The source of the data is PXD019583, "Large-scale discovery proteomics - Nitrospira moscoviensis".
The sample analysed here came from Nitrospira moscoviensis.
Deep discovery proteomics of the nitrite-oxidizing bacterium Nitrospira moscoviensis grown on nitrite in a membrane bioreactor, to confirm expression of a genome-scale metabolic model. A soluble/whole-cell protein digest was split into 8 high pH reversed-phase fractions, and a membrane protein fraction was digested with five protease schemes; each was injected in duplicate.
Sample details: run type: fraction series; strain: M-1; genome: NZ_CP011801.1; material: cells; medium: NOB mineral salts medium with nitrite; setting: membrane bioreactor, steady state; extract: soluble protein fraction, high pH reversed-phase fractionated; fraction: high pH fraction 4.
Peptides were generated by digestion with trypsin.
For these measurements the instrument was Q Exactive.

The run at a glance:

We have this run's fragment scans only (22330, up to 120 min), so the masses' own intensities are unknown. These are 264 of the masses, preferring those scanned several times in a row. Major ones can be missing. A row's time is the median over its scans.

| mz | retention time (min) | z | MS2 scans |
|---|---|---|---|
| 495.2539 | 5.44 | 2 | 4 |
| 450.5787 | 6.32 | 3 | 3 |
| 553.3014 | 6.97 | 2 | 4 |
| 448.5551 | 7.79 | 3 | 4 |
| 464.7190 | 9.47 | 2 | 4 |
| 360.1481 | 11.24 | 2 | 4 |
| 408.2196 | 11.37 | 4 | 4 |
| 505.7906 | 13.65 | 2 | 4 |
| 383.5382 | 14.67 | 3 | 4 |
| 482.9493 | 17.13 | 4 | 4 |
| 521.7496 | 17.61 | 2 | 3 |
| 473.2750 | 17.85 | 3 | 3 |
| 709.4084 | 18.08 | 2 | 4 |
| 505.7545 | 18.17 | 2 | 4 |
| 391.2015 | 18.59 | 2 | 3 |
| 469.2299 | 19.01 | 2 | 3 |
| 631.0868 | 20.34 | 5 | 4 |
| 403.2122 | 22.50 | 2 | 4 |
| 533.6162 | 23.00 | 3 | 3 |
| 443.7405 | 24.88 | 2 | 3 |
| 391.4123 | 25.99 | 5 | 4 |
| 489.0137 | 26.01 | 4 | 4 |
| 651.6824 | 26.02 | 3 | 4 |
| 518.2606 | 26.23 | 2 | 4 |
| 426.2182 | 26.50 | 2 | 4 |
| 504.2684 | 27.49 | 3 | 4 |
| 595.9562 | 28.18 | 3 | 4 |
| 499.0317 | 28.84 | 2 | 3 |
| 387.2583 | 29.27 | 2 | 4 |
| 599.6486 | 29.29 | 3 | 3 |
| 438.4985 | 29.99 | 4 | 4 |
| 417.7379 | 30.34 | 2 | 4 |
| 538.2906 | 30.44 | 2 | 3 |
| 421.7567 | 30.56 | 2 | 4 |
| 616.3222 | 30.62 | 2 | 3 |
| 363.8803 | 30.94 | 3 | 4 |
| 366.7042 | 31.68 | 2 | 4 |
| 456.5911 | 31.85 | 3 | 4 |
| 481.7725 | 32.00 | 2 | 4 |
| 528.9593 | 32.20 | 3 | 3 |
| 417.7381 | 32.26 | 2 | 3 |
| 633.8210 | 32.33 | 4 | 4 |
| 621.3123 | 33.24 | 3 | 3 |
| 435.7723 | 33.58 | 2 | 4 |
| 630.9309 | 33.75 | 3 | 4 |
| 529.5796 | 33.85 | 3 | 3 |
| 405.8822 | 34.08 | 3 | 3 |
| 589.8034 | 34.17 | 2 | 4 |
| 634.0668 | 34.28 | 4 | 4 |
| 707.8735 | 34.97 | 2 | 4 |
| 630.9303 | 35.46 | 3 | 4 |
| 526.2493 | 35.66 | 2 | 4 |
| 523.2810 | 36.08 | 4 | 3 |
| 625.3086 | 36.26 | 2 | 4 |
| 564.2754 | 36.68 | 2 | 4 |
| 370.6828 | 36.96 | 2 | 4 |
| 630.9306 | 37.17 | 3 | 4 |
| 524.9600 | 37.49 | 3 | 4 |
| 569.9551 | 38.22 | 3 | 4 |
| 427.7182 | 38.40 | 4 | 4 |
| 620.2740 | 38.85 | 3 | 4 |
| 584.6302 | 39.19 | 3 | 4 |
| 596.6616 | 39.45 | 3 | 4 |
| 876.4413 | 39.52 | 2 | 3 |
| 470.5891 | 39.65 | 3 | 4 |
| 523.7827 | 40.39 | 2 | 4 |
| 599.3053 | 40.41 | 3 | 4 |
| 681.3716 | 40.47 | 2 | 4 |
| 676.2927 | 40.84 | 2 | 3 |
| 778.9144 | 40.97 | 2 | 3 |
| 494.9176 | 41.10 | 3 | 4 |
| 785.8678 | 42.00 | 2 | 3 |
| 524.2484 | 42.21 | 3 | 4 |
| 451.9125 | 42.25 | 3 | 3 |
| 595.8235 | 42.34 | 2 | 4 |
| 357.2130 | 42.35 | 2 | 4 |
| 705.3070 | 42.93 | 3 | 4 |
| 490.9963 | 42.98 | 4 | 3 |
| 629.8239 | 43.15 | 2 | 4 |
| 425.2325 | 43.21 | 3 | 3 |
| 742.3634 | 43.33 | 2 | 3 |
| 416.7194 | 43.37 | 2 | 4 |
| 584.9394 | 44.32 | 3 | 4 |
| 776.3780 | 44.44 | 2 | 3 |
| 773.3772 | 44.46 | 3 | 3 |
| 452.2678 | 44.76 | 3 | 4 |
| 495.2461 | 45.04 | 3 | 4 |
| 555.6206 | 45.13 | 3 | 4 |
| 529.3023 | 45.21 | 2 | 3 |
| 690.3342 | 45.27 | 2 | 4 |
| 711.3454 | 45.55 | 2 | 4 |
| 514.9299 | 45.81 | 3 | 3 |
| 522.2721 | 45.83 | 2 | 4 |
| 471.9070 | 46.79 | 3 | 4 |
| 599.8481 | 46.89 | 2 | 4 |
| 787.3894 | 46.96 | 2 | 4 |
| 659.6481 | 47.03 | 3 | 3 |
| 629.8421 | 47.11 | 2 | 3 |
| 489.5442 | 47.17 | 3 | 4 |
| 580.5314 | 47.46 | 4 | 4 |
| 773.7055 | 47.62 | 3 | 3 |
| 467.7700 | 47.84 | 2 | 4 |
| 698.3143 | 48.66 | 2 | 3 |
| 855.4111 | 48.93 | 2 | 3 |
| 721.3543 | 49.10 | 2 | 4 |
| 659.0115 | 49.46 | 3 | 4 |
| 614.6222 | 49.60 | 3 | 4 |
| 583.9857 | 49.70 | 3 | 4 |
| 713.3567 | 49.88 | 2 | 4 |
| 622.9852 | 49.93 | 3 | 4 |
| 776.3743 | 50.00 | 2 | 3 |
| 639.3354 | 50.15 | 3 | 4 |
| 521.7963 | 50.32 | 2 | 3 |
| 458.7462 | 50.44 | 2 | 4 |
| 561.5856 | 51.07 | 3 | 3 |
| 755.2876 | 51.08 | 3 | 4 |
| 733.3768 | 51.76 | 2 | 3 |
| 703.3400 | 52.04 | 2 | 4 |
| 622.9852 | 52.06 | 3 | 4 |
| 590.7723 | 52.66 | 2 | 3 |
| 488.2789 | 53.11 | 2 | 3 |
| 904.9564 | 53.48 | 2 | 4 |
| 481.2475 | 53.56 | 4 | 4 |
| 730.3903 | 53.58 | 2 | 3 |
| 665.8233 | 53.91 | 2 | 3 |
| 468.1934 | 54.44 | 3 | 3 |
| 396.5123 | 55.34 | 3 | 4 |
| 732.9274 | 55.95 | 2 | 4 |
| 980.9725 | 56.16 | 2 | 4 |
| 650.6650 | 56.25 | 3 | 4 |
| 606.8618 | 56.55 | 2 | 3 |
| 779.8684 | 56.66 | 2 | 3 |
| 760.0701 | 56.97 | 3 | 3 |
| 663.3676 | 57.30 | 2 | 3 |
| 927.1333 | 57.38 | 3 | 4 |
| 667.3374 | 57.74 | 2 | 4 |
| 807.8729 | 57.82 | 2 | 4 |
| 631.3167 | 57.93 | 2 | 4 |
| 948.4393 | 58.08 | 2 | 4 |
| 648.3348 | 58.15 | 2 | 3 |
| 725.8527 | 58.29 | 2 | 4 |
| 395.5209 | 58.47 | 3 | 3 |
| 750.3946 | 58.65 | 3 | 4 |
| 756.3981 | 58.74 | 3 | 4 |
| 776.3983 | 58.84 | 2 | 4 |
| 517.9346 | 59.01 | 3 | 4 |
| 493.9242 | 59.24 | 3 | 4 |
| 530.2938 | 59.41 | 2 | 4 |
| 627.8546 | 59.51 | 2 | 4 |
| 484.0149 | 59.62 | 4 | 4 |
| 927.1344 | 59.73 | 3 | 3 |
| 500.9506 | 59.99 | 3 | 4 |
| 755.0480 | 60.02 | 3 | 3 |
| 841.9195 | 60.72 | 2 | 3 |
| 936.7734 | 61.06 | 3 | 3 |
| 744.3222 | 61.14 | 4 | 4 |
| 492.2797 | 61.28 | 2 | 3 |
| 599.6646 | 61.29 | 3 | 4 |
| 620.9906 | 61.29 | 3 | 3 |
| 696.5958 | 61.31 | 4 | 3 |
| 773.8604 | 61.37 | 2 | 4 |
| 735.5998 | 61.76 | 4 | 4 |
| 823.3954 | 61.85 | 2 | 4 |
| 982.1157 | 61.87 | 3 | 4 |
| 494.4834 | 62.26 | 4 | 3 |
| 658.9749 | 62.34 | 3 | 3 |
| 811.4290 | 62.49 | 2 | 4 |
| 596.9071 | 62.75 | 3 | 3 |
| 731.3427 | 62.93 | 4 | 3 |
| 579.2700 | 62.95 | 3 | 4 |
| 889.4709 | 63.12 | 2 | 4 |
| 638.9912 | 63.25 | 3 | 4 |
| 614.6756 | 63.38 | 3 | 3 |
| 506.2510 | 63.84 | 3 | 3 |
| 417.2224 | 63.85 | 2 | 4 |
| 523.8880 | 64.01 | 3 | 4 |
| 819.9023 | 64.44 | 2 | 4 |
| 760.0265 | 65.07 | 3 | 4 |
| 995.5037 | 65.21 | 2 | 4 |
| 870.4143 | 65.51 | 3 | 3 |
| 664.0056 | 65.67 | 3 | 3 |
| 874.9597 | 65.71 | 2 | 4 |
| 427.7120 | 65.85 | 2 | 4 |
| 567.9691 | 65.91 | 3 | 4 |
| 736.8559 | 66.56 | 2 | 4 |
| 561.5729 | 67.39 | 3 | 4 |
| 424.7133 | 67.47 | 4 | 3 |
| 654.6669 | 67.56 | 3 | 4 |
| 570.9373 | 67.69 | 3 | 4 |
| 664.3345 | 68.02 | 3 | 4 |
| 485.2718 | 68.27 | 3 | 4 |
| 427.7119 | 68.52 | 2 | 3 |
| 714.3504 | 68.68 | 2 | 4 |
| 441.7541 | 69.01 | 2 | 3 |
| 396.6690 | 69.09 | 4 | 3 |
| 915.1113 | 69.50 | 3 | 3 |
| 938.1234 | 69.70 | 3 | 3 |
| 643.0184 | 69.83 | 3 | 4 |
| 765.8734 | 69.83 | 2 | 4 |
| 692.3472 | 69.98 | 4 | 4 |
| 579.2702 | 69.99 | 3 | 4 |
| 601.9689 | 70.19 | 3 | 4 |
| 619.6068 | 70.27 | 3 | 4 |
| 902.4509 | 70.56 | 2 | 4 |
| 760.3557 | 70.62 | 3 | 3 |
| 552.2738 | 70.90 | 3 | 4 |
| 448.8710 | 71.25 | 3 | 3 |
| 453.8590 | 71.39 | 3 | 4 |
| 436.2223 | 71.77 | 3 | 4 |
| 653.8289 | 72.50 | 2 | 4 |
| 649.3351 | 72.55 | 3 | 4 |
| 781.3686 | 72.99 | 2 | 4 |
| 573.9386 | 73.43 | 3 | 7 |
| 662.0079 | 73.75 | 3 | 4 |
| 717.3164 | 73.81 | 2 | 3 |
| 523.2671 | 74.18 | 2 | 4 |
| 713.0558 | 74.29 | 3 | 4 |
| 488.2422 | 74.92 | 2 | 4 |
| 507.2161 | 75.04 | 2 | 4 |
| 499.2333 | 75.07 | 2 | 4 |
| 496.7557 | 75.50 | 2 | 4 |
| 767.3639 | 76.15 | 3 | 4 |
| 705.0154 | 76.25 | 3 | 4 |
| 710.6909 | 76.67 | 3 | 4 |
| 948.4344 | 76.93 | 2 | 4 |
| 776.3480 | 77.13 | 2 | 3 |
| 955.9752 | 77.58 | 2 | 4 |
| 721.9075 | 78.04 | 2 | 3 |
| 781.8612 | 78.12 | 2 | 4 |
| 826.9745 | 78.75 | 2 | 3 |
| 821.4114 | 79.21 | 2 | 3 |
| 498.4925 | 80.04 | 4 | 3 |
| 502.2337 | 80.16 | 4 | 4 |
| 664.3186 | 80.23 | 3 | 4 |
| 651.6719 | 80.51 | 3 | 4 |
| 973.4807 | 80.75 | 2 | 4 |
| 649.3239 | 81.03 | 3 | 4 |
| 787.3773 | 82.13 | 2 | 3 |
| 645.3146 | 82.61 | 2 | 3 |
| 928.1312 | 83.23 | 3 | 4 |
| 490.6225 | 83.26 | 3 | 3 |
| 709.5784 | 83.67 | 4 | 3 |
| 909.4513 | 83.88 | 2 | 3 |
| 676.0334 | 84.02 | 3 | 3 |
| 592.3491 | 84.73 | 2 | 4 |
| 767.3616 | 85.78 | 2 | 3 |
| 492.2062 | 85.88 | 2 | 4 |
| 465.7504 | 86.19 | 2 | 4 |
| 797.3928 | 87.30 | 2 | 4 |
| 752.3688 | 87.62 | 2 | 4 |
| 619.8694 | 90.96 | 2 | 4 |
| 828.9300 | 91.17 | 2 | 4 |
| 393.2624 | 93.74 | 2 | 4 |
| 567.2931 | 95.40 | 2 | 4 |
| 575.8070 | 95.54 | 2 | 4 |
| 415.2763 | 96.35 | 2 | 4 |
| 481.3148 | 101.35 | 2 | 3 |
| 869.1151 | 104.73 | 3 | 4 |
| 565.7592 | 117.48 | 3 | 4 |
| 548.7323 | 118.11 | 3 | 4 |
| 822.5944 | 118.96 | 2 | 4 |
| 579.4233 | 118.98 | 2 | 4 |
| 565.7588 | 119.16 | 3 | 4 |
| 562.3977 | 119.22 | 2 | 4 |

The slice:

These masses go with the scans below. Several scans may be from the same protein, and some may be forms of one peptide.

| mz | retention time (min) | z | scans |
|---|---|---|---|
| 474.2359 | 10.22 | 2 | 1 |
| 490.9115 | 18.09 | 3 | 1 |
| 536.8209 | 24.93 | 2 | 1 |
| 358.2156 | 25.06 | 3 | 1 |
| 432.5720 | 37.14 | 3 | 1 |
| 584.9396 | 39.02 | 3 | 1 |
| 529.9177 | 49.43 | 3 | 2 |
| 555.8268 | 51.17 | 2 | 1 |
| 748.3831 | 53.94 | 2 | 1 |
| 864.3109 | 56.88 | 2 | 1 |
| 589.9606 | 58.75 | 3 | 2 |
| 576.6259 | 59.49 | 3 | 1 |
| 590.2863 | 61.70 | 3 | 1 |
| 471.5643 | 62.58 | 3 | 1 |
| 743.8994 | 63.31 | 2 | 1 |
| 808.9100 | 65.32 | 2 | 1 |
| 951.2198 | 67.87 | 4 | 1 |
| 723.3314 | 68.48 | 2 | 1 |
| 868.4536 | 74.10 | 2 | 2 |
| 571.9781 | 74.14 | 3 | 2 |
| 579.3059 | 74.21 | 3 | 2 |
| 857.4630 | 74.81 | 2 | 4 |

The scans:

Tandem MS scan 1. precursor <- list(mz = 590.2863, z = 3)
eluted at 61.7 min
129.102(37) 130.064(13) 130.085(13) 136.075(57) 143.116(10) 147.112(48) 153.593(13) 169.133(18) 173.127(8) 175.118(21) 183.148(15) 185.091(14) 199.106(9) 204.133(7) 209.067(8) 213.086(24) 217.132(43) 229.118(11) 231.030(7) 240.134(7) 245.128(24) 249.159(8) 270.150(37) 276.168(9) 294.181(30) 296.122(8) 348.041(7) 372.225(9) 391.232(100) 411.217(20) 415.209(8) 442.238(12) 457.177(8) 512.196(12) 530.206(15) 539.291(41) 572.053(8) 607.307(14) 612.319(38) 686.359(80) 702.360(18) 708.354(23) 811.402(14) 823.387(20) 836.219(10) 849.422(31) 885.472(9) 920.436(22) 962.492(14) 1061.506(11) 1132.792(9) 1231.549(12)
Leading candidate: FPVRADYPN(+0.98)TTDPFK - confident, 99%
Source protein: Cyanate hydratase (cynS, A0A0K2GAS4)
Peak labels: [(391.232, "y3"), (686.359, "b6"), (136.075, "imm. Y"), (147.112, "y1"), (217.132, "a2"), (539.291, "int PVRAD"), (129.102, "y1-H2O"), (849.422, "b7"), (294.181, "y2"), (213.086, "int PN(+0.98)"), (245.128, "b2"), (708.354, "y6"), (920.436, "y8"), (823.387, "y7"), (702.360, "int PVRADY"), (530.206, "int PN(+0.98)TTD"), (811.402, "y14++"), (607.307, "y5"), (185.091, "int PN(+0.98)-CO"), (130.085, "y1-NH3"), (442.238, "int VRAD"), (1061.506, "b9"), (276.168, "y2-H2O")]

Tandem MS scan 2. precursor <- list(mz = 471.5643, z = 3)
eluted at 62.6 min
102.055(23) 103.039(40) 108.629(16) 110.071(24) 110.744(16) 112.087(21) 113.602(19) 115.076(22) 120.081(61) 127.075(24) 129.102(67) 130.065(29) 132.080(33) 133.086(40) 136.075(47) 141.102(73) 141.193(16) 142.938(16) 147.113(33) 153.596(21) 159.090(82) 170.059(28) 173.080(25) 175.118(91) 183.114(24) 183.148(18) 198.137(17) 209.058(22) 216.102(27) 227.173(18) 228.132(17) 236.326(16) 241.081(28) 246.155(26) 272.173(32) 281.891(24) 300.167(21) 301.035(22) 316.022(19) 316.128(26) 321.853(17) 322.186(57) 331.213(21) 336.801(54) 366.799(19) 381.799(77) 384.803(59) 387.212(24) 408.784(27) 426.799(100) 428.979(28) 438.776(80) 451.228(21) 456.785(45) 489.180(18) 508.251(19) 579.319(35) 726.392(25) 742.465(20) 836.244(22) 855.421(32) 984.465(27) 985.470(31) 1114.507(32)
Leading candidate: IWEEEFKEFR - confident, 99%
Source protein: HTH cro/C1-type domain-containing protein (NITMOv2_4281, A0A0K2GI62)
Peak labels: [(175.118, "y1"), (159.090, "imm. W"), (120.081, "imm. F"), (322.186, "y2"), (579.319, "y4"), (855.421, "y6"), (272.173, "a2"), (985.470, "y7 13C"), (984.465, "y7"), (726.392, "y5"), (102.055, "imm. E"), (300.167, "b2"), (112.087, "imm. R-NH3"), (451.228, "y3")]

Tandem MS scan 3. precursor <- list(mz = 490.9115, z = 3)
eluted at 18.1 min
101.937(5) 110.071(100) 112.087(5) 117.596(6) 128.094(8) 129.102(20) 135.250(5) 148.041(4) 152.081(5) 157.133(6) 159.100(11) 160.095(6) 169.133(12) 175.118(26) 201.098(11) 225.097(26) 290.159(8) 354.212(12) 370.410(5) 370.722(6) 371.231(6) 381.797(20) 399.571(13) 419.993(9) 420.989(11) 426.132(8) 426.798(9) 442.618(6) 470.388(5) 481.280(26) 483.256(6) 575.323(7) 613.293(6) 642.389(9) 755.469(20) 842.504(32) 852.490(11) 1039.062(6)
Leading candidate: no confident match

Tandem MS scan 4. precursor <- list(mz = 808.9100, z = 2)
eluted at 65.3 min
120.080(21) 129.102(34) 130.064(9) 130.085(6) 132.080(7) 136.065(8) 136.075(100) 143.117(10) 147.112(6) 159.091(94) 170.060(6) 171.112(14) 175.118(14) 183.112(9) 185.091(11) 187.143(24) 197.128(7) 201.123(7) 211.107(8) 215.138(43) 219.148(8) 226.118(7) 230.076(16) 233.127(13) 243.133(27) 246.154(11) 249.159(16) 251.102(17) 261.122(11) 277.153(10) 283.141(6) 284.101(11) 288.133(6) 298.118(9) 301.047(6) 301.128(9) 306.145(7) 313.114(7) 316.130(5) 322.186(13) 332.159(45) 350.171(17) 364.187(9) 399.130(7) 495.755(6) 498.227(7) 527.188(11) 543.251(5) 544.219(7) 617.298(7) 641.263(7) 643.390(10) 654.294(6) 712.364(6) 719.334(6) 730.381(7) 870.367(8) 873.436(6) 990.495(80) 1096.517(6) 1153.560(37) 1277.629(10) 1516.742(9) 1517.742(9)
Leading candidate: VSYIYPYLNQEAR isolated at M+1 - confident, 99%
Source protein: Efflux transporter, RND family, MFP subunit (Modular protein) (NITMOv2_2913, A0A0K2GEM5)
Peak labels: [(136.075, "imm. Y"), (990.495, "y8"), (332.159, "b3-H2O"), (1153.560, "y9"), (350.171, "b3"), (175.118, "y1"), (246.154, "y2"), (1517.742, "y12 13C"), (1516.742, "y12"), (364.187, "int SYI"), (617.298, "y5"), (730.381, "y6"), (712.364, "y6-H2O"), (1096.517, "b9-NH3"), (495.755, "y8++")]

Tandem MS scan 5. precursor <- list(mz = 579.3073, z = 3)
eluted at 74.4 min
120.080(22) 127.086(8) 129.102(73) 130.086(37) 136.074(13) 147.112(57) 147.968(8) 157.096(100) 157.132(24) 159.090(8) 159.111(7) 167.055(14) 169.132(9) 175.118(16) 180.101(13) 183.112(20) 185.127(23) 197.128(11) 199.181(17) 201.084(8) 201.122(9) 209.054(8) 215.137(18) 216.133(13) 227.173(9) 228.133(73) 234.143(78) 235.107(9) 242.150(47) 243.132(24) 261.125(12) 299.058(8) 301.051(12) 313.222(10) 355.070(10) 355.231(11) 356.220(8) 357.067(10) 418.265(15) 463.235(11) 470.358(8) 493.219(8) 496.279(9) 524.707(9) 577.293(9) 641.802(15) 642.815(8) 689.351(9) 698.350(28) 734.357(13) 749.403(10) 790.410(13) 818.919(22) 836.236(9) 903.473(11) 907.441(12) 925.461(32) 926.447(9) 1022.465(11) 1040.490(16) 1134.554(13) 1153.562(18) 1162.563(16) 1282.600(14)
Leading candidate: VGALLELDGPTTEALSK and a sodium ion in place of a proton (+21.982 Da), position not fixed by the fragments - probable, 90%
Source protein: Cyanate hydratase (cynS, A0A0K2GAS4)
Peak labels: [(157.096, "b2"), (234.143, "y2"), (129.102, "a2"), (228.133, "b3"), (147.112, "y1"), (242.150, "int GAL"), (130.086, "y1-NH3"), (925.461, "y9"), (698.350, "y13++"), (157.132, "int AL-CO"), (243.132, "int LE"), (185.127, "int AL"), (818.919, "y16++"), (215.137, "int LE-CO"), (1153.562, "y11"), (199.181, "int LL-CO"), (1040.490, "y10"), (418.265, "y4"), (641.802, "y12++"), (1282.600, "y12"), (216.133, "y2-H2O"), (790.410, "y15++"), (907.441, "y9-H2O"), (1022.465, "y10-H2O"), (355.231, "int GALL"), (463.235, "y9++"), (201.122, "y4-NH3++"), (227.173, "int LL"), (577.293, "y11++"), (689.351, "y13-H2O++"), (356.220, "int LLE")]

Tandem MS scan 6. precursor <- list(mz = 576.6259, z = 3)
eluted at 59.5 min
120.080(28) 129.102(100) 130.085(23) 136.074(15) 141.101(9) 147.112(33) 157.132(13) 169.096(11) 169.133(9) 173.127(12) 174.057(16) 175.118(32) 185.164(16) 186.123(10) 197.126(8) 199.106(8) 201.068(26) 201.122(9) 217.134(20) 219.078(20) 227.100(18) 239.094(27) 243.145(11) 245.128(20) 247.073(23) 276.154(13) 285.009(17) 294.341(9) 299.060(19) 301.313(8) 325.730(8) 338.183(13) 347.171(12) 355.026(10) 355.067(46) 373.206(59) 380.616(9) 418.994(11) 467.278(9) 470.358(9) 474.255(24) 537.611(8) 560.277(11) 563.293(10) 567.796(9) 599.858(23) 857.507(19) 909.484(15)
Leading candidate: MDPFLHDTVVVTPEK - probable, 85%
Source protein: Putative Helicase (NITMOv2_3343, A0A0K2GFK9)
Peak labels: [(129.102, "y1-H2O"), (373.206, "y3"), (147.112, "y1"), (120.080, "imm. F"), (474.255, "y4"), (130.085, "y1-NH3"), (247.073, "b2"), (219.078, "a2"), (276.154, "y2")]

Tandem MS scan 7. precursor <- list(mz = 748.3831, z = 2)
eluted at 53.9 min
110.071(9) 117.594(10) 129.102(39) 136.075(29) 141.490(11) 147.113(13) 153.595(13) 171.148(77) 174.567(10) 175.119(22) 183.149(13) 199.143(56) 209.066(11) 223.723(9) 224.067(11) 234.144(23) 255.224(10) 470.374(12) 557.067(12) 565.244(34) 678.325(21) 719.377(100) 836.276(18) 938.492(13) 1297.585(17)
Leading candidate: VVTSGNFLIDSESK - probable, 90%
Source protein: Efflux transporter, RND family, MFP subunit (Modular protein) (NITMOv2_2913, A0A0K2GEM5)
Peak labels: [(171.148, "a2"), (199.143, "b2"), (129.102, "y1-H2O"), (565.244, "y5"), (234.144, "y2"), (678.325, "y6"), (147.113, "y1"), (938.492, "y8")]

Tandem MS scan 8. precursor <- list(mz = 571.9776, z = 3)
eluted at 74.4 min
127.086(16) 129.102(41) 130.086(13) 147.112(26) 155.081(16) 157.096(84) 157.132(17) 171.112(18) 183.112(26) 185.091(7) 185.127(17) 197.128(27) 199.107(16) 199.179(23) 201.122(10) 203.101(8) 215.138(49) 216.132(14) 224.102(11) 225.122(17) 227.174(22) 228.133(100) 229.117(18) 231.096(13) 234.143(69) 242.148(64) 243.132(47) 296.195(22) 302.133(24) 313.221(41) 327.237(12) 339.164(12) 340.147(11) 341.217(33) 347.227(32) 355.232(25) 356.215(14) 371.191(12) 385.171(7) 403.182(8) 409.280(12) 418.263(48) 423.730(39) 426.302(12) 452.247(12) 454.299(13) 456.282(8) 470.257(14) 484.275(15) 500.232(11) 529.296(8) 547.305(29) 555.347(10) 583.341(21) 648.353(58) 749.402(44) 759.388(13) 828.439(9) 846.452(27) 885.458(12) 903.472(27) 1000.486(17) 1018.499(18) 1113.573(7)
Against scan 5, the neutral mass is about 21.99 Da lighter. Recurring here: scan 5's b2, b3, y1, y2 and y4. Moved by the same mass: that scan's y9 to 903.472, y10 to 1018.499.
Leading candidate: VGALLELDGPTTEALSK - confident, 99%
Source protein: Cyanate hydratase (cynS, A0A0K2GAS4)
Peak labels: [(228.133, "b3"), (157.096, "b2"), (234.143, "y2"), (242.148, "int GAL"), (648.353, "y6"), (215.138, "int LE-CO"), (418.263, "y4"), (243.132, "int LE"), (749.402, "y7"), (129.102, "a2"), (313.221, "a4"), (423.730, "y8++"), (341.217, "b4"), (347.227, "y3"), (547.305, "y5"), (846.452, "y8"), (903.472, "y9"), (147.112, "y1"), (355.232, "int GALL"), (302.133, "int TEA"), (199.179, "int LL-CO"), (227.174, "int LL"), (583.341, "b6"), (171.112, "int PT-CO"), (1018.499, "y10"), (229.117, "int LD"), (185.127, "int AL"), (157.132, "int AL-CO"), (1000.486, "y10-H2O"), (225.122, "int LE-H2O"), (127.086, "int GP-CO"), (199.107, "int PT"), (155.081, "int GP"), (356.215, "int LLE"), (216.132, "y2-H2O"), (130.086, "y1-NH3"), (454.299, "b5"), (231.096, "int TE"), (885.458, "y9-H2O"), (426.302, "a5"), (500.232, "int PTTEA"), (555.347, "a6"), (201.122, "y4-NH3++"), (828.439, "y8-H2O"), (203.101, "int TT"), (403.182, "int TTEA"), (529.296, "y5-H2O"), (185.091, "int TT-H2O"), (1113.573, "y11-H2O")]

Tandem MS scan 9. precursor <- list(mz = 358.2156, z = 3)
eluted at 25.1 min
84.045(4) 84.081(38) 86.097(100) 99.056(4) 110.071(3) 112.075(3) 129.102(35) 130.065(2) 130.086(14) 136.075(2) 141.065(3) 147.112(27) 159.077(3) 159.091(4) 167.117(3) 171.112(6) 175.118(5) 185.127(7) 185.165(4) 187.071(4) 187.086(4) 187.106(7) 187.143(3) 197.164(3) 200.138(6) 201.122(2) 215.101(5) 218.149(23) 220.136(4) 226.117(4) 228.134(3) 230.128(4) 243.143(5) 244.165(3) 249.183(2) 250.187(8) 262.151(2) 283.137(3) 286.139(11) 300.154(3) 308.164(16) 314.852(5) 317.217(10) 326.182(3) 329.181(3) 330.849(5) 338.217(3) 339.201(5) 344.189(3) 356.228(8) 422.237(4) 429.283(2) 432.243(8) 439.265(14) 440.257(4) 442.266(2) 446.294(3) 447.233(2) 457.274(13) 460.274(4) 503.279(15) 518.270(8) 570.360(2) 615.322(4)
Leading candidate: KNITIADVAK - confident, 99%
Source protein: Cyanate hydratase (cynS, A0A0K2GAS4)
Peak labels: [(86.097, "imm. L/I"), (84.081, "imm. K-NH3"), (129.102, "y1-H2O"), (147.112, "y1"), (218.149, "y2"), (503.279, "y5"), (439.265, "b4-H2O"), (130.086, "y1-NH3"), (457.274, "b4"), (286.139, "int ADV"), (317.217, "y3"), (432.243, "y4"), (356.228, "b3"), (185.127, "int IA"), (187.106, "int DV-CO"), (200.138, "y2-H2O"), (171.112, "int VA"), (215.101, "int DV"), (243.143, "b2"), (339.201, "b3-NH3"), (226.117, "b2-NH3"), (187.071, "int AD"), (220.136, "b4-H2O++"), (338.217, "b3-H2O"), (228.134, "int NI"), (300.154, "int IAD"), (329.181, "int NIT"), (159.077, "int AD-CO"), (570.360, "b5"), (429.283, "a4"), (201.122, "y2-NH3"), (442.266, "int NITI")]

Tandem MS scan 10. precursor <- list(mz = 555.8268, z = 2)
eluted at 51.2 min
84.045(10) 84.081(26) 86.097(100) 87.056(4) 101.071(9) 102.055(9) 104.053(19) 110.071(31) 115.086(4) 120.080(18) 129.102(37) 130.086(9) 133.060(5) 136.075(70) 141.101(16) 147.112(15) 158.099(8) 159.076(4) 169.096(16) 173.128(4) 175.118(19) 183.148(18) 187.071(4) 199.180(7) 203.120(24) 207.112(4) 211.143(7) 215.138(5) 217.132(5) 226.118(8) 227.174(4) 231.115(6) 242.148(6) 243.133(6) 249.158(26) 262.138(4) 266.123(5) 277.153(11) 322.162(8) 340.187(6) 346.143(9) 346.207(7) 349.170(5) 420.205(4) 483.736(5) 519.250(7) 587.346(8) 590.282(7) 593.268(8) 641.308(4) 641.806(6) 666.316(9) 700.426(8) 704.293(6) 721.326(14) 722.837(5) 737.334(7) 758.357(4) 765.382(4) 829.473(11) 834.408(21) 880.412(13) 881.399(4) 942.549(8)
Leading candidate: APLELLQGAAK - confident, 99%
Source protein: Putative Outer membrane lipoprotein carrier protein LolA (NITMOv2_0491, A0A0K2G8L8)
Peak labels: [(86.097, "imm. L/I"), (129.102, "y1-H2O"), (84.081, "imm. K-NH3"), (169.096, "b2"), (141.101, "a2"), (147.112, "y1"), (829.473, "y8"), (84.045, "imm. E-H2O"), (101.071, "imm. Q"), (102.055, "imm. E"), (130.086, "y1-NH3"), (587.346, "y6"), (942.549, "y9"), (700.426, "y7"), (346.207, "y4"), (340.187, "int PLE")]
Further peaks fit a co-eluting peptide: MVDVFASADR, charge 2, m/z 555.76; its peaks: y1 175.118, b2 231.115, b3 346.143, y5 519.250, y6 666.316, y7 765.382, y8 880.412

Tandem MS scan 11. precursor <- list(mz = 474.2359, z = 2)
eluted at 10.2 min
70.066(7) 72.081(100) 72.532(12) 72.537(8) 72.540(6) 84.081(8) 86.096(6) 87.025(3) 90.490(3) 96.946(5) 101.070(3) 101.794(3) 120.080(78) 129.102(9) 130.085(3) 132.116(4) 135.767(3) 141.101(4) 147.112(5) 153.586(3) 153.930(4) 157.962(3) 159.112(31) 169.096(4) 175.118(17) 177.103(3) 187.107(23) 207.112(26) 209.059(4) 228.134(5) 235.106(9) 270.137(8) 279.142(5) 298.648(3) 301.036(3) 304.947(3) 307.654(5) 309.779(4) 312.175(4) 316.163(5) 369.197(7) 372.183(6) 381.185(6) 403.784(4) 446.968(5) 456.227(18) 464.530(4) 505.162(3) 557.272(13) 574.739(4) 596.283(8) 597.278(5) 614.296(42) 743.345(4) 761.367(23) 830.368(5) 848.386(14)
Leading candidate: VSFGTSGHR - confident, 99%
Source protein: Phosphoglucomutase (pgm, A0A0K2GD12)
Peak labels: [(72.081, "imm. V"), (120.080, "imm. F"), (614.296, "y6"), (159.112, "a2"), (207.112, "int SF-CO"), (761.367, "y7"), (187.107, "b2"), (456.227, "y4"), (175.118, "y1"), (848.386, "y8"), (557.272, "y5"), (235.106, "int SF"), (596.283, "y6-H2O"), (270.137, "y5-H2O++"), (369.197, "y3"), (372.183, "y7-H2O++"), (381.185, "y7++"), (307.654, "y6++"), (279.142, "y5++"), (316.163, "b3-H2O"), (743.345, "y7-H2O"), (169.096, "b2-H2O"), (312.175, "y2"), (298.648, "y6-H2O++")]

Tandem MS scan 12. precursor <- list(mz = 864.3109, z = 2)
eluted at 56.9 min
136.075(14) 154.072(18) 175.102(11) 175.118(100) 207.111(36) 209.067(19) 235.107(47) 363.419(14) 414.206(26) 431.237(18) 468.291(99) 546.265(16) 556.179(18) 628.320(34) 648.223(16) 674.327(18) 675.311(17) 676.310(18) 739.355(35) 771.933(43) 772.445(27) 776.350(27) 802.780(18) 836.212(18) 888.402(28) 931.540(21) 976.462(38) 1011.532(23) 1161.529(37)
Leading candidate: none found

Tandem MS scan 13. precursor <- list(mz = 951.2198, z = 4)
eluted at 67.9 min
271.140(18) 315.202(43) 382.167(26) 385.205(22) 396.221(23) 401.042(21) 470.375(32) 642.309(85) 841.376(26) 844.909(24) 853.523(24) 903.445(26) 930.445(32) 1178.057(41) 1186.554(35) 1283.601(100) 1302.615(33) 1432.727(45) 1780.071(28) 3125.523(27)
Leading candidate: TAGLADGIVITPSHNPPEDGGIKYNPPEGGPADTDVTK isolated at M+1 - possible, 50%; TAGLADGIVITPSHNPPEDGGIKYN(+0.98)PPEGGPADTDVTK - unlikely, 5%
Source protein: Phosphoglucomutase (pgm, A0A0K2GD12), if the peptide is right
Peak labels, taking the likeliest candidate: [(1283.601, "y13"), (642.309, "y13++"), (1186.554, "y12"), (930.445, "y27+++"), (903.445, "y9"), (844.909, "y16++"), (396.221, "b5-H2O"), (385.205, "int DGIV")]

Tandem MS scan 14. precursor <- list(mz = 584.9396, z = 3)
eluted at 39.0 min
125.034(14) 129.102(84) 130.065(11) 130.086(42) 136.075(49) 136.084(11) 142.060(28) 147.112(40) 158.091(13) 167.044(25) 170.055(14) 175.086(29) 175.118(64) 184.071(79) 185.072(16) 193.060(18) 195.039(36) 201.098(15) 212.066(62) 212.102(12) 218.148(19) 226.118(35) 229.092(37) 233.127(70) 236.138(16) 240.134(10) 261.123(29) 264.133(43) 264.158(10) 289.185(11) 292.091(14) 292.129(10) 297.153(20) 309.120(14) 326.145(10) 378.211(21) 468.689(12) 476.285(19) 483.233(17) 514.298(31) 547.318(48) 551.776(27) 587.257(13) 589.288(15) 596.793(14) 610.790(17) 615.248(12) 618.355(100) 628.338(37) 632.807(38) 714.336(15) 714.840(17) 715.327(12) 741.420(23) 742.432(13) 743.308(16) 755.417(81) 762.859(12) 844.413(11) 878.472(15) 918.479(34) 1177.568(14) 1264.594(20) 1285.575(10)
Leading candidate: none found

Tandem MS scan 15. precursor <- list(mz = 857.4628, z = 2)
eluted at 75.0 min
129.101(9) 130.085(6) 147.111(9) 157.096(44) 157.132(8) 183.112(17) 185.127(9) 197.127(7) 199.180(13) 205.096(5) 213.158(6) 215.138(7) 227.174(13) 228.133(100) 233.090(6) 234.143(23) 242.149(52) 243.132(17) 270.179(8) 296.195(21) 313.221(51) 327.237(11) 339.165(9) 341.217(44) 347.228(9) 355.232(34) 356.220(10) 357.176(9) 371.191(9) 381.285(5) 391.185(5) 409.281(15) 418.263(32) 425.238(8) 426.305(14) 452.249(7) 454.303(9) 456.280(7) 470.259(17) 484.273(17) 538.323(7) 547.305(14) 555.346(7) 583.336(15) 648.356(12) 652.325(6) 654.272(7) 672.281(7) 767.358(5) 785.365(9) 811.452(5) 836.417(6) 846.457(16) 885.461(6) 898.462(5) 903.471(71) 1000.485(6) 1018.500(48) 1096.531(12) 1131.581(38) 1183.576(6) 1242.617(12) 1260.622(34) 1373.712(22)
Same neutral mass as scan 8, at another charge. Recurring here: scan 8's y2, y3, y4, y5, y6, y8, y9 and y10.
Leading candidate: VGALLELDGPTTEALSK - confident, 99%
Source protein: Cyanate hydratase (cynS, A0A0K2GAS4)
Peak labels: [(228.133, "b3"), (903.471, "y9"), (242.149, "int GAL"), (313.221, "a4"), (1018.500, "y10"), (341.217, "b4"), (157.096, "b2"), (1131.581, "y11"), (355.232, "int GALL"), (1260.622, "y12"), (418.263, "y4"), (234.143, "y2"), (1373.712, "y13"), (243.132, "int LE"), (846.457, "y8"), (583.336, "b6"), (547.305, "y5"), (426.305, "a5"), (227.174, "int LL"), (199.180, "int LL-CO"), (648.356, "y6"), (1242.617, "y12-H2O"), (347.228, "y3"), (147.111, "y1"), (129.101, "a2"), (454.303, "b5"), (185.127, "int AL"), (357.176, "int GPTT"), (157.132, "int AL-CO"), (555.346, "a6"), (215.138, "int LE-CO"), (1000.485, "y10-H2O"), (130.085, "y1-NH3"), (885.461, "y9-H2O"), (811.452, "b8")]

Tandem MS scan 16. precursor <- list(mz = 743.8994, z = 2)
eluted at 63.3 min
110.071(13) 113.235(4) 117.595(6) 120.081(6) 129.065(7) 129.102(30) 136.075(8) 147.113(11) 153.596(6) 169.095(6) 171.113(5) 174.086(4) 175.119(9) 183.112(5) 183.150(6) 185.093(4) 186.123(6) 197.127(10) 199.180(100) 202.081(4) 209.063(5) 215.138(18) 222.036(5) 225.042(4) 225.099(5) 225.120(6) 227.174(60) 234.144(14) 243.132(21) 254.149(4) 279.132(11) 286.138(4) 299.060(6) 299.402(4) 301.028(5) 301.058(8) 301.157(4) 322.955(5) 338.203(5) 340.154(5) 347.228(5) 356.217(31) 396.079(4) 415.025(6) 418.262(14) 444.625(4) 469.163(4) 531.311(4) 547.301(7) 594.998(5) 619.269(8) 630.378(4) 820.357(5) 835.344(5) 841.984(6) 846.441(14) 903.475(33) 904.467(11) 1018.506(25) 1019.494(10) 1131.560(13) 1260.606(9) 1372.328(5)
Against scan 8, this peptide measures about 227.13 Da lighter. Recurring here: that scan's y1, y2, y3, y4, y5, y9 and y10. Shifted by that mass: scan 8's b5 to 227.174 (b2 here), b6 to 356.217 (b3 here).
Leading candidate: LLELDGPTTEALSK - confident, 99%
Source protein: Cyanate hydratase (cynS, A0A0K2GAS4)
Peak labels: [(199.180, "a2"), (227.174, "b2"), (903.475, "y9"), (356.217, "b3"), (129.102, "y1-H2O"), (1018.506, "y10"), (243.132, "int LE"), (215.138, "int LE-CO"), (234.144, "y2"), (418.262, "y4"), (147.113, "y1"), (547.301, "y5"), (225.120, "int LE-H2O"), (347.228, "y3"), (338.203, "b3-H2O"), (286.138, "int LDG")]

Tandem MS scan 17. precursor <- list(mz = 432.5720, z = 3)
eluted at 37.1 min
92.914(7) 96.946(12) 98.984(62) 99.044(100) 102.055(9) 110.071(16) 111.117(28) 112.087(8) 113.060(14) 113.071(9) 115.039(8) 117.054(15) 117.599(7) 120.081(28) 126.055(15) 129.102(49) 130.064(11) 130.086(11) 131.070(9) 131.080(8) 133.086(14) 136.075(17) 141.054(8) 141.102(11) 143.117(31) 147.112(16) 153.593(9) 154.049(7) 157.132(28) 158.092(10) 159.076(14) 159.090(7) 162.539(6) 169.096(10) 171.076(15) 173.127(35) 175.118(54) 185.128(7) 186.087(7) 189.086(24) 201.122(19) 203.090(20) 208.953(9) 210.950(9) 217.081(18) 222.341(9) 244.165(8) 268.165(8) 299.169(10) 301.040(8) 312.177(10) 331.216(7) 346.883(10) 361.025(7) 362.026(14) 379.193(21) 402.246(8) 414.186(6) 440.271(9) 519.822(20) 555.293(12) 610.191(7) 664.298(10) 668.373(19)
Leading candidate: SELANLLDKHR - confident, 99%
Source protein: Putative Helicase (NITMOv2_3343, A0A0K2GFK9)
Peak labels: [(175.118, "y1"), (189.086, "a2"), (217.081, "b2"), (110.071, "imm. H"), (555.293, "y4"), (312.177, "y2"), (158.092, "y1-NH3"), (102.055, "imm. E"), (440.271, "y3"), (112.087, "imm. R-NH3")]

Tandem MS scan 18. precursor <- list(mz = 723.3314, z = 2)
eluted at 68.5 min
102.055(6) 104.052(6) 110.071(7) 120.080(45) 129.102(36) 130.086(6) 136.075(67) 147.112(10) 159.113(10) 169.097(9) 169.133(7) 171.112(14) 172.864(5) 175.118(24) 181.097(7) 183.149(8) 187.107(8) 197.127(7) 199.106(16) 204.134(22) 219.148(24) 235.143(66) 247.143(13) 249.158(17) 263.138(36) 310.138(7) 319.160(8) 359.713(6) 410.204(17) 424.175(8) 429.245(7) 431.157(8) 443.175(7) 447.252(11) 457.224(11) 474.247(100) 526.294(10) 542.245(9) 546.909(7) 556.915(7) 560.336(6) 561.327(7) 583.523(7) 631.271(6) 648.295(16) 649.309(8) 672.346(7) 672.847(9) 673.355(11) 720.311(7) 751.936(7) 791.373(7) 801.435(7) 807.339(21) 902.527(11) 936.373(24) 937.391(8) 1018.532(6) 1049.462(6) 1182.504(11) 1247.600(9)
Leading candidate: YVFVESMDPAMR isolated at M+1 - confident, 99%
Source protein: Putative Anion-selective porin (NITMOv2_1528, A0A0K2GAI7)
Peak labels: [(474.247, "y4"), (136.075, "imm. Y"), (235.143, "a2"), (120.080, "imm. F"), (263.138, "b2"), (219.148, "int VF-CO"), (175.118, "y1"), (936.373, "y8"), (807.339, "y7"), (410.204, "b3"), (247.143, "int VF"), (1182.504, "y10"), (457.224, "y4-NH3"), (169.097, "int PA"), (431.157, "int SMDP"), (720.311, "y6"), (104.052, "imm. M"), (102.055, "imm. E")]

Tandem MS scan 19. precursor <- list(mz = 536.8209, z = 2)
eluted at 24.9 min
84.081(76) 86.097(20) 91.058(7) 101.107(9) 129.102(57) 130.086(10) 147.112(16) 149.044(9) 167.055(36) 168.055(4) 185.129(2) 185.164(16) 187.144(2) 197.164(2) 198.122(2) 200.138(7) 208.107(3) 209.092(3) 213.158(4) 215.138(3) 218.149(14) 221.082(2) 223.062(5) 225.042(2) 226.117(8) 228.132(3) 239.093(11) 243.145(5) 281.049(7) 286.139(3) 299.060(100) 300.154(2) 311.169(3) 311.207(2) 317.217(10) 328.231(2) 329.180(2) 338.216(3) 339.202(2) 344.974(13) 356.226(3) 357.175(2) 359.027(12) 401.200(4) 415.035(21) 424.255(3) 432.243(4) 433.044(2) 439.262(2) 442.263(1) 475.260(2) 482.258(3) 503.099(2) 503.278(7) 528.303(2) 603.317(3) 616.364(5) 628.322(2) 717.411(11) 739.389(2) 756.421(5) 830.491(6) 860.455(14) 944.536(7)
The same neutral mass as scan 9, in a different charge state and at about the same time. Shared peaks include scan 9's b2, b3, y1, y2, y3, y4 and y5.
Leading candidate: KNITIADVAK - confident, 99%
Source protein: Cyanate hydratase (cynS, A0A0K2GAS4)
Peak labels: [(84.081, "imm. K-NH3"), (129.102, "y1-H2O"), (86.097, "imm. L/I"), (147.112, "y1"), (218.149, "y2"), (717.411, "y7"), (130.086, "y1-NH3"), (317.217, "y3"), (101.107, "a1"), (226.117, "b2-NH3"), (944.536, "y9"), (503.278, "y5"), (200.138, "y2-H2O"), (830.491, "y8"), (756.421, "b7"), (243.145, "b2"), (616.364, "y6"), (401.200, "int TIAD"), (432.243, "y4"), (356.226, "b3"), (286.139, "int ADV"), (311.169, "int NIT-H2O"), (338.216, "b3-H2O"), (300.154, "int IAD"), (339.202, "b3-NH3"), (329.180, "int NIT"), (528.303, "precursor-NH3++"), (739.389, "b7-NH3"), (357.175, "int ADVA"), (328.231, "a3"), (439.262, "b4-H2O"), (442.263, "int NITI")]

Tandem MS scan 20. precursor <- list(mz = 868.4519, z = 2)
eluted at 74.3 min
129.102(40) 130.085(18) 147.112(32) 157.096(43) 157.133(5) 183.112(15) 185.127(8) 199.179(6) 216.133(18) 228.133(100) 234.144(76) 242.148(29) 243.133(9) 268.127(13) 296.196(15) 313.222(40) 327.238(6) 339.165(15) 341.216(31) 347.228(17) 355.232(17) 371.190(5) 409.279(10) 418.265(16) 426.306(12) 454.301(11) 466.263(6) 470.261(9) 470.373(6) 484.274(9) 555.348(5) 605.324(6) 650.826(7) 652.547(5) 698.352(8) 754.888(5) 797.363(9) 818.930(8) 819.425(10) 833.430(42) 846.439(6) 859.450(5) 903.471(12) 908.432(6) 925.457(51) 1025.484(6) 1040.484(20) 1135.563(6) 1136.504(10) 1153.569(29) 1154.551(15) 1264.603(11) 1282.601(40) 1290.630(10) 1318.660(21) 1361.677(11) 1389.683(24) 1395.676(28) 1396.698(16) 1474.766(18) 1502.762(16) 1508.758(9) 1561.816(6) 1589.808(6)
The same neutral mass as scan 5, at another charge and at about the same time. A modification may sit on another residue here, which would move the fragments between the two sites. The peaks in common include scan 5's y1, y2, y4, y10, y11, y12, y13++ and y16++.
Leading candidate: VGALLELDGPTTEALSK plus a sodium ion in place of a proton (+21.982 Da), site not determined - probable, 90%
Source protein: Cyanate hydratase (cynS, A0A0K2GAS4)
Peak labels: [(228.133, "b3"), (234.144, "y2"), (157.096, "b2"), (833.430, "b8"), (129.102, "a2"), (1282.601, "y12"), (313.222, "a4"), (147.112, "y1"), (341.216, "b4"), (1153.569, "y11"), (242.148, "int GAL"), (1395.676, "y13"), (1389.683, "b14"), (1318.660, "b13"), (1040.484, "y10"), (130.085, "y1-NH3"), (216.133, "y2-H2O"), (1474.766, "a15"), (347.228, "y3"), (355.232, "int GALL"), (418.265, "y4"), (1502.762, "b15"), (903.471, "y9"), (426.306, "a5"), (454.301, "b5"), (1264.603, "y12-H2O"), (1361.677, "a14"), (819.425, "y16++ 13C"), (1508.758, "y14"), (243.133, "int LE"), (818.930, "y16++"), (698.352, "y13++"), (185.127, "int AL"), (1589.808, "b16"), (1561.816, "y15-H2O"), (1135.563, "y11-H2O"), (754.888, "y14++"), (859.450, "precursor-H2O++"), (157.133, "int AL-CO")]

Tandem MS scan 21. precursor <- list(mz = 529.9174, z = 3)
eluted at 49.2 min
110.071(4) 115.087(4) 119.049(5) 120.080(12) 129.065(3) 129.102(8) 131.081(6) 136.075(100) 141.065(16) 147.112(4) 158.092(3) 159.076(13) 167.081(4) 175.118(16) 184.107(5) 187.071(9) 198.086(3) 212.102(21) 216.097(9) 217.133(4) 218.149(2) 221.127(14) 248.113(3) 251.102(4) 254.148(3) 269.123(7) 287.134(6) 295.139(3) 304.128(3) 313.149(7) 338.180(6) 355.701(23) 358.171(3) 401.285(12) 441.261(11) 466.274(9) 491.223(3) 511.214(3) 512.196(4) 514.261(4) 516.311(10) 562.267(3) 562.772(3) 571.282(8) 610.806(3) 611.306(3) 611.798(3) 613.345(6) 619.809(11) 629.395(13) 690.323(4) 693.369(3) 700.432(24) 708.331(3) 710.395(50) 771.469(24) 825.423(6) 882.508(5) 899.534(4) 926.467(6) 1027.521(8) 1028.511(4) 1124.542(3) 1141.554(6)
Leading candidate: ADYPNTTDPFKYR - confident, 99%
Source protein: Cyanate hydratase (cynS, A0A0K2GAS4)
Peak labels: [(136.075, "imm. Y"), (710.395, "y5"), (355.701, "y5++"), (212.102, "int PN"), (175.118, "y1"), (159.076, "a2"), (120.080, "imm. F"), (619.809, "y10++"), (216.097, "int NT"), (187.071, "b2"), (466.274, "y3"), (1027.521, "y8"), (571.282, "y9++"), (313.149, "int PNT"), (926.467, "y7"), (613.345, "y4"), (338.180, "y2"), (825.423, "y6"), (1141.554, "y9"), (184.107, "int PN-CO"), (514.261, "y8++"), (562.772, "y9-NH3++"), (693.369, "y5-NH3"), (158.092, "y1-NH3"), (611.306, "y10-H2O++ 13C"), (295.139, "int PNT-H2O"), (1124.542, "y9-NH3"), (610.806, "y10-H2O++"), (198.086, "int NT-H2O")]

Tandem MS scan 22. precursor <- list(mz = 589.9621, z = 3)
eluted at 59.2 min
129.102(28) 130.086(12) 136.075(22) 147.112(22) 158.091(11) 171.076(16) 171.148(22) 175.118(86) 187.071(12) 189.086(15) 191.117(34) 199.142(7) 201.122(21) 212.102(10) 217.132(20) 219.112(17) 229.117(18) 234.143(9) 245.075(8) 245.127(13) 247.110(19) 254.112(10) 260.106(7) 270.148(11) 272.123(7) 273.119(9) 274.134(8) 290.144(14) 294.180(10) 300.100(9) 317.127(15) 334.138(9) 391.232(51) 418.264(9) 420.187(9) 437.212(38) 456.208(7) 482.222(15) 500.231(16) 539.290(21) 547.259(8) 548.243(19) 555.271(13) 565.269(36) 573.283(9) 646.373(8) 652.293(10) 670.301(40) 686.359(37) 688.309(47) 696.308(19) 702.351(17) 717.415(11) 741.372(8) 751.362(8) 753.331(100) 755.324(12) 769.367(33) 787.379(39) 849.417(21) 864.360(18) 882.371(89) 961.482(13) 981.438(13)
Against scan 1, this peptide measures about 0.97 Da lighter. Recurring here: scan 1's b2, b6, b7, y1, y2 and y3.
Leading candidate: FPVRADYPNTTDPFK - probable, 90%
Source protein: Cyanate hydratase (cynS, A0A0K2GAS4)
Peak labels: [(391.232, "y3"), (686.359, "b6"), (129.102, "y1-H2O"), (147.112, "y1"), (136.075, "imm. Y"), (849.417, "b7"), (217.132, "a2"), (245.127, "b2"), (130.086, "y1-NH3"), (294.180, "y2")]

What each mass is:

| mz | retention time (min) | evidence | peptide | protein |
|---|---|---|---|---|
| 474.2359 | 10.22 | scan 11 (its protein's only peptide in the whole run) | VSFGTSGHR | pgm (rests on one peptide) |
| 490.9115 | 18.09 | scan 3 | unlabelled | - |
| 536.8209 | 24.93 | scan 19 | KNITIADVAK | cynS |
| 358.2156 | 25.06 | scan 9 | KNITIADVAK | cynS |
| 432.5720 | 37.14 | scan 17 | SELANLLDKHR | Putative Helicase (A0A0K2GFK9) |
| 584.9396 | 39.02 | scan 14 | unlabelled | - |
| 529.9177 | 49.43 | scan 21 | ADYPNTTDPFKYR | cynS |
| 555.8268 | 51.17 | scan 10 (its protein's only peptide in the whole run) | APLELLQGAAK | Putative Outer membrane lipoprotein carrier protein LolA (A0A0K2G8L8) (rests on one peptide) |
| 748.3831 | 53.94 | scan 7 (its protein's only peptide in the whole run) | VVTSGNFLIDSESK | Efflux transporter, RND family, MFP subunit (Modular protein) (A0A0K2GEM5) (rests on one peptide) |
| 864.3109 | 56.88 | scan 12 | unlabelled | - |
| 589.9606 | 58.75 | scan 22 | FPVRADYPNTTDPFK | cynS |
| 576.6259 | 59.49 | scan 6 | MDPFLHDTVVVTPEK | Putative Helicase (A0A0K2GFK9) |
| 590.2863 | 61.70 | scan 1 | FPVRADYPN(+0.98)TTDPFK | cynS |
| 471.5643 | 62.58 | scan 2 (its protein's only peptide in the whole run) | IWEEEFKEFR | HTH cro/C1-type domain-containing protein (A0A0K2GI62) (rests on one peptide) |
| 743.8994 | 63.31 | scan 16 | LLELDGPTTEALSK | cynS |
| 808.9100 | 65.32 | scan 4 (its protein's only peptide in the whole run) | VSYIYPYLNQEAR isolated at M+1 | Efflux transporter, RND family, MFP subunit (Modular protein) (A0A0K2GEM5) (rests on one peptide) |
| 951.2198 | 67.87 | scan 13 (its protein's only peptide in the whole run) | TAGLADGIVITPSHNPPEDGGIKYNPPEGGPADTDVTK isolated at M+1 (uncertain) | pgm, if the peptide is right (rests on one peptide) |
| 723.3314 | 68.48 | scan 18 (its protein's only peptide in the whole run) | YVFVESMDPAMR isolated at M+1 | Putative Anion-selective porin (A0A0K2GAI7) (rests on one peptide) |
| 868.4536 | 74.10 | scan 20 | VGALLELDGPTTEALSK plus a sodium ion in place of a proton (+21.982 Da), site not determined | cynS |
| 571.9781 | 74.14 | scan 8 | VGALLELDGPTTEALSK | cynS |
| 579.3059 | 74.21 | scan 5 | VGALLELDGPTTEALSK plus a sodium ion in place of a proton (+21.982 Da), site not determined | cynS |
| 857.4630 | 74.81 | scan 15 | VGALLELDGPTTEALSK | cynS |

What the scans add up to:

- Scans 1, 5, 8, 9, 15, 16, 19, 20, 21 and 22: 5 peptides of Cyanate hydratase (cynS, A0A0K2GAS4). These scans cover residues 17-26 and 53-86 of its 146 residues.
- Scans 4 and 7: 2 peptides of Efflux transporter, RND family, MFP subunit (Modular protein) (NITMOv2_2913, A0A0K2GEM5). These scans cover residues 280-292 and 377-390 of its 550 residues.
- Scans 6 and 17: 2 peptides of Putative Helicase (NITMOv2_3343, A0A0K2GFK9). These scans cover residues 192-206 and 1216-1226 of its 1244 residues.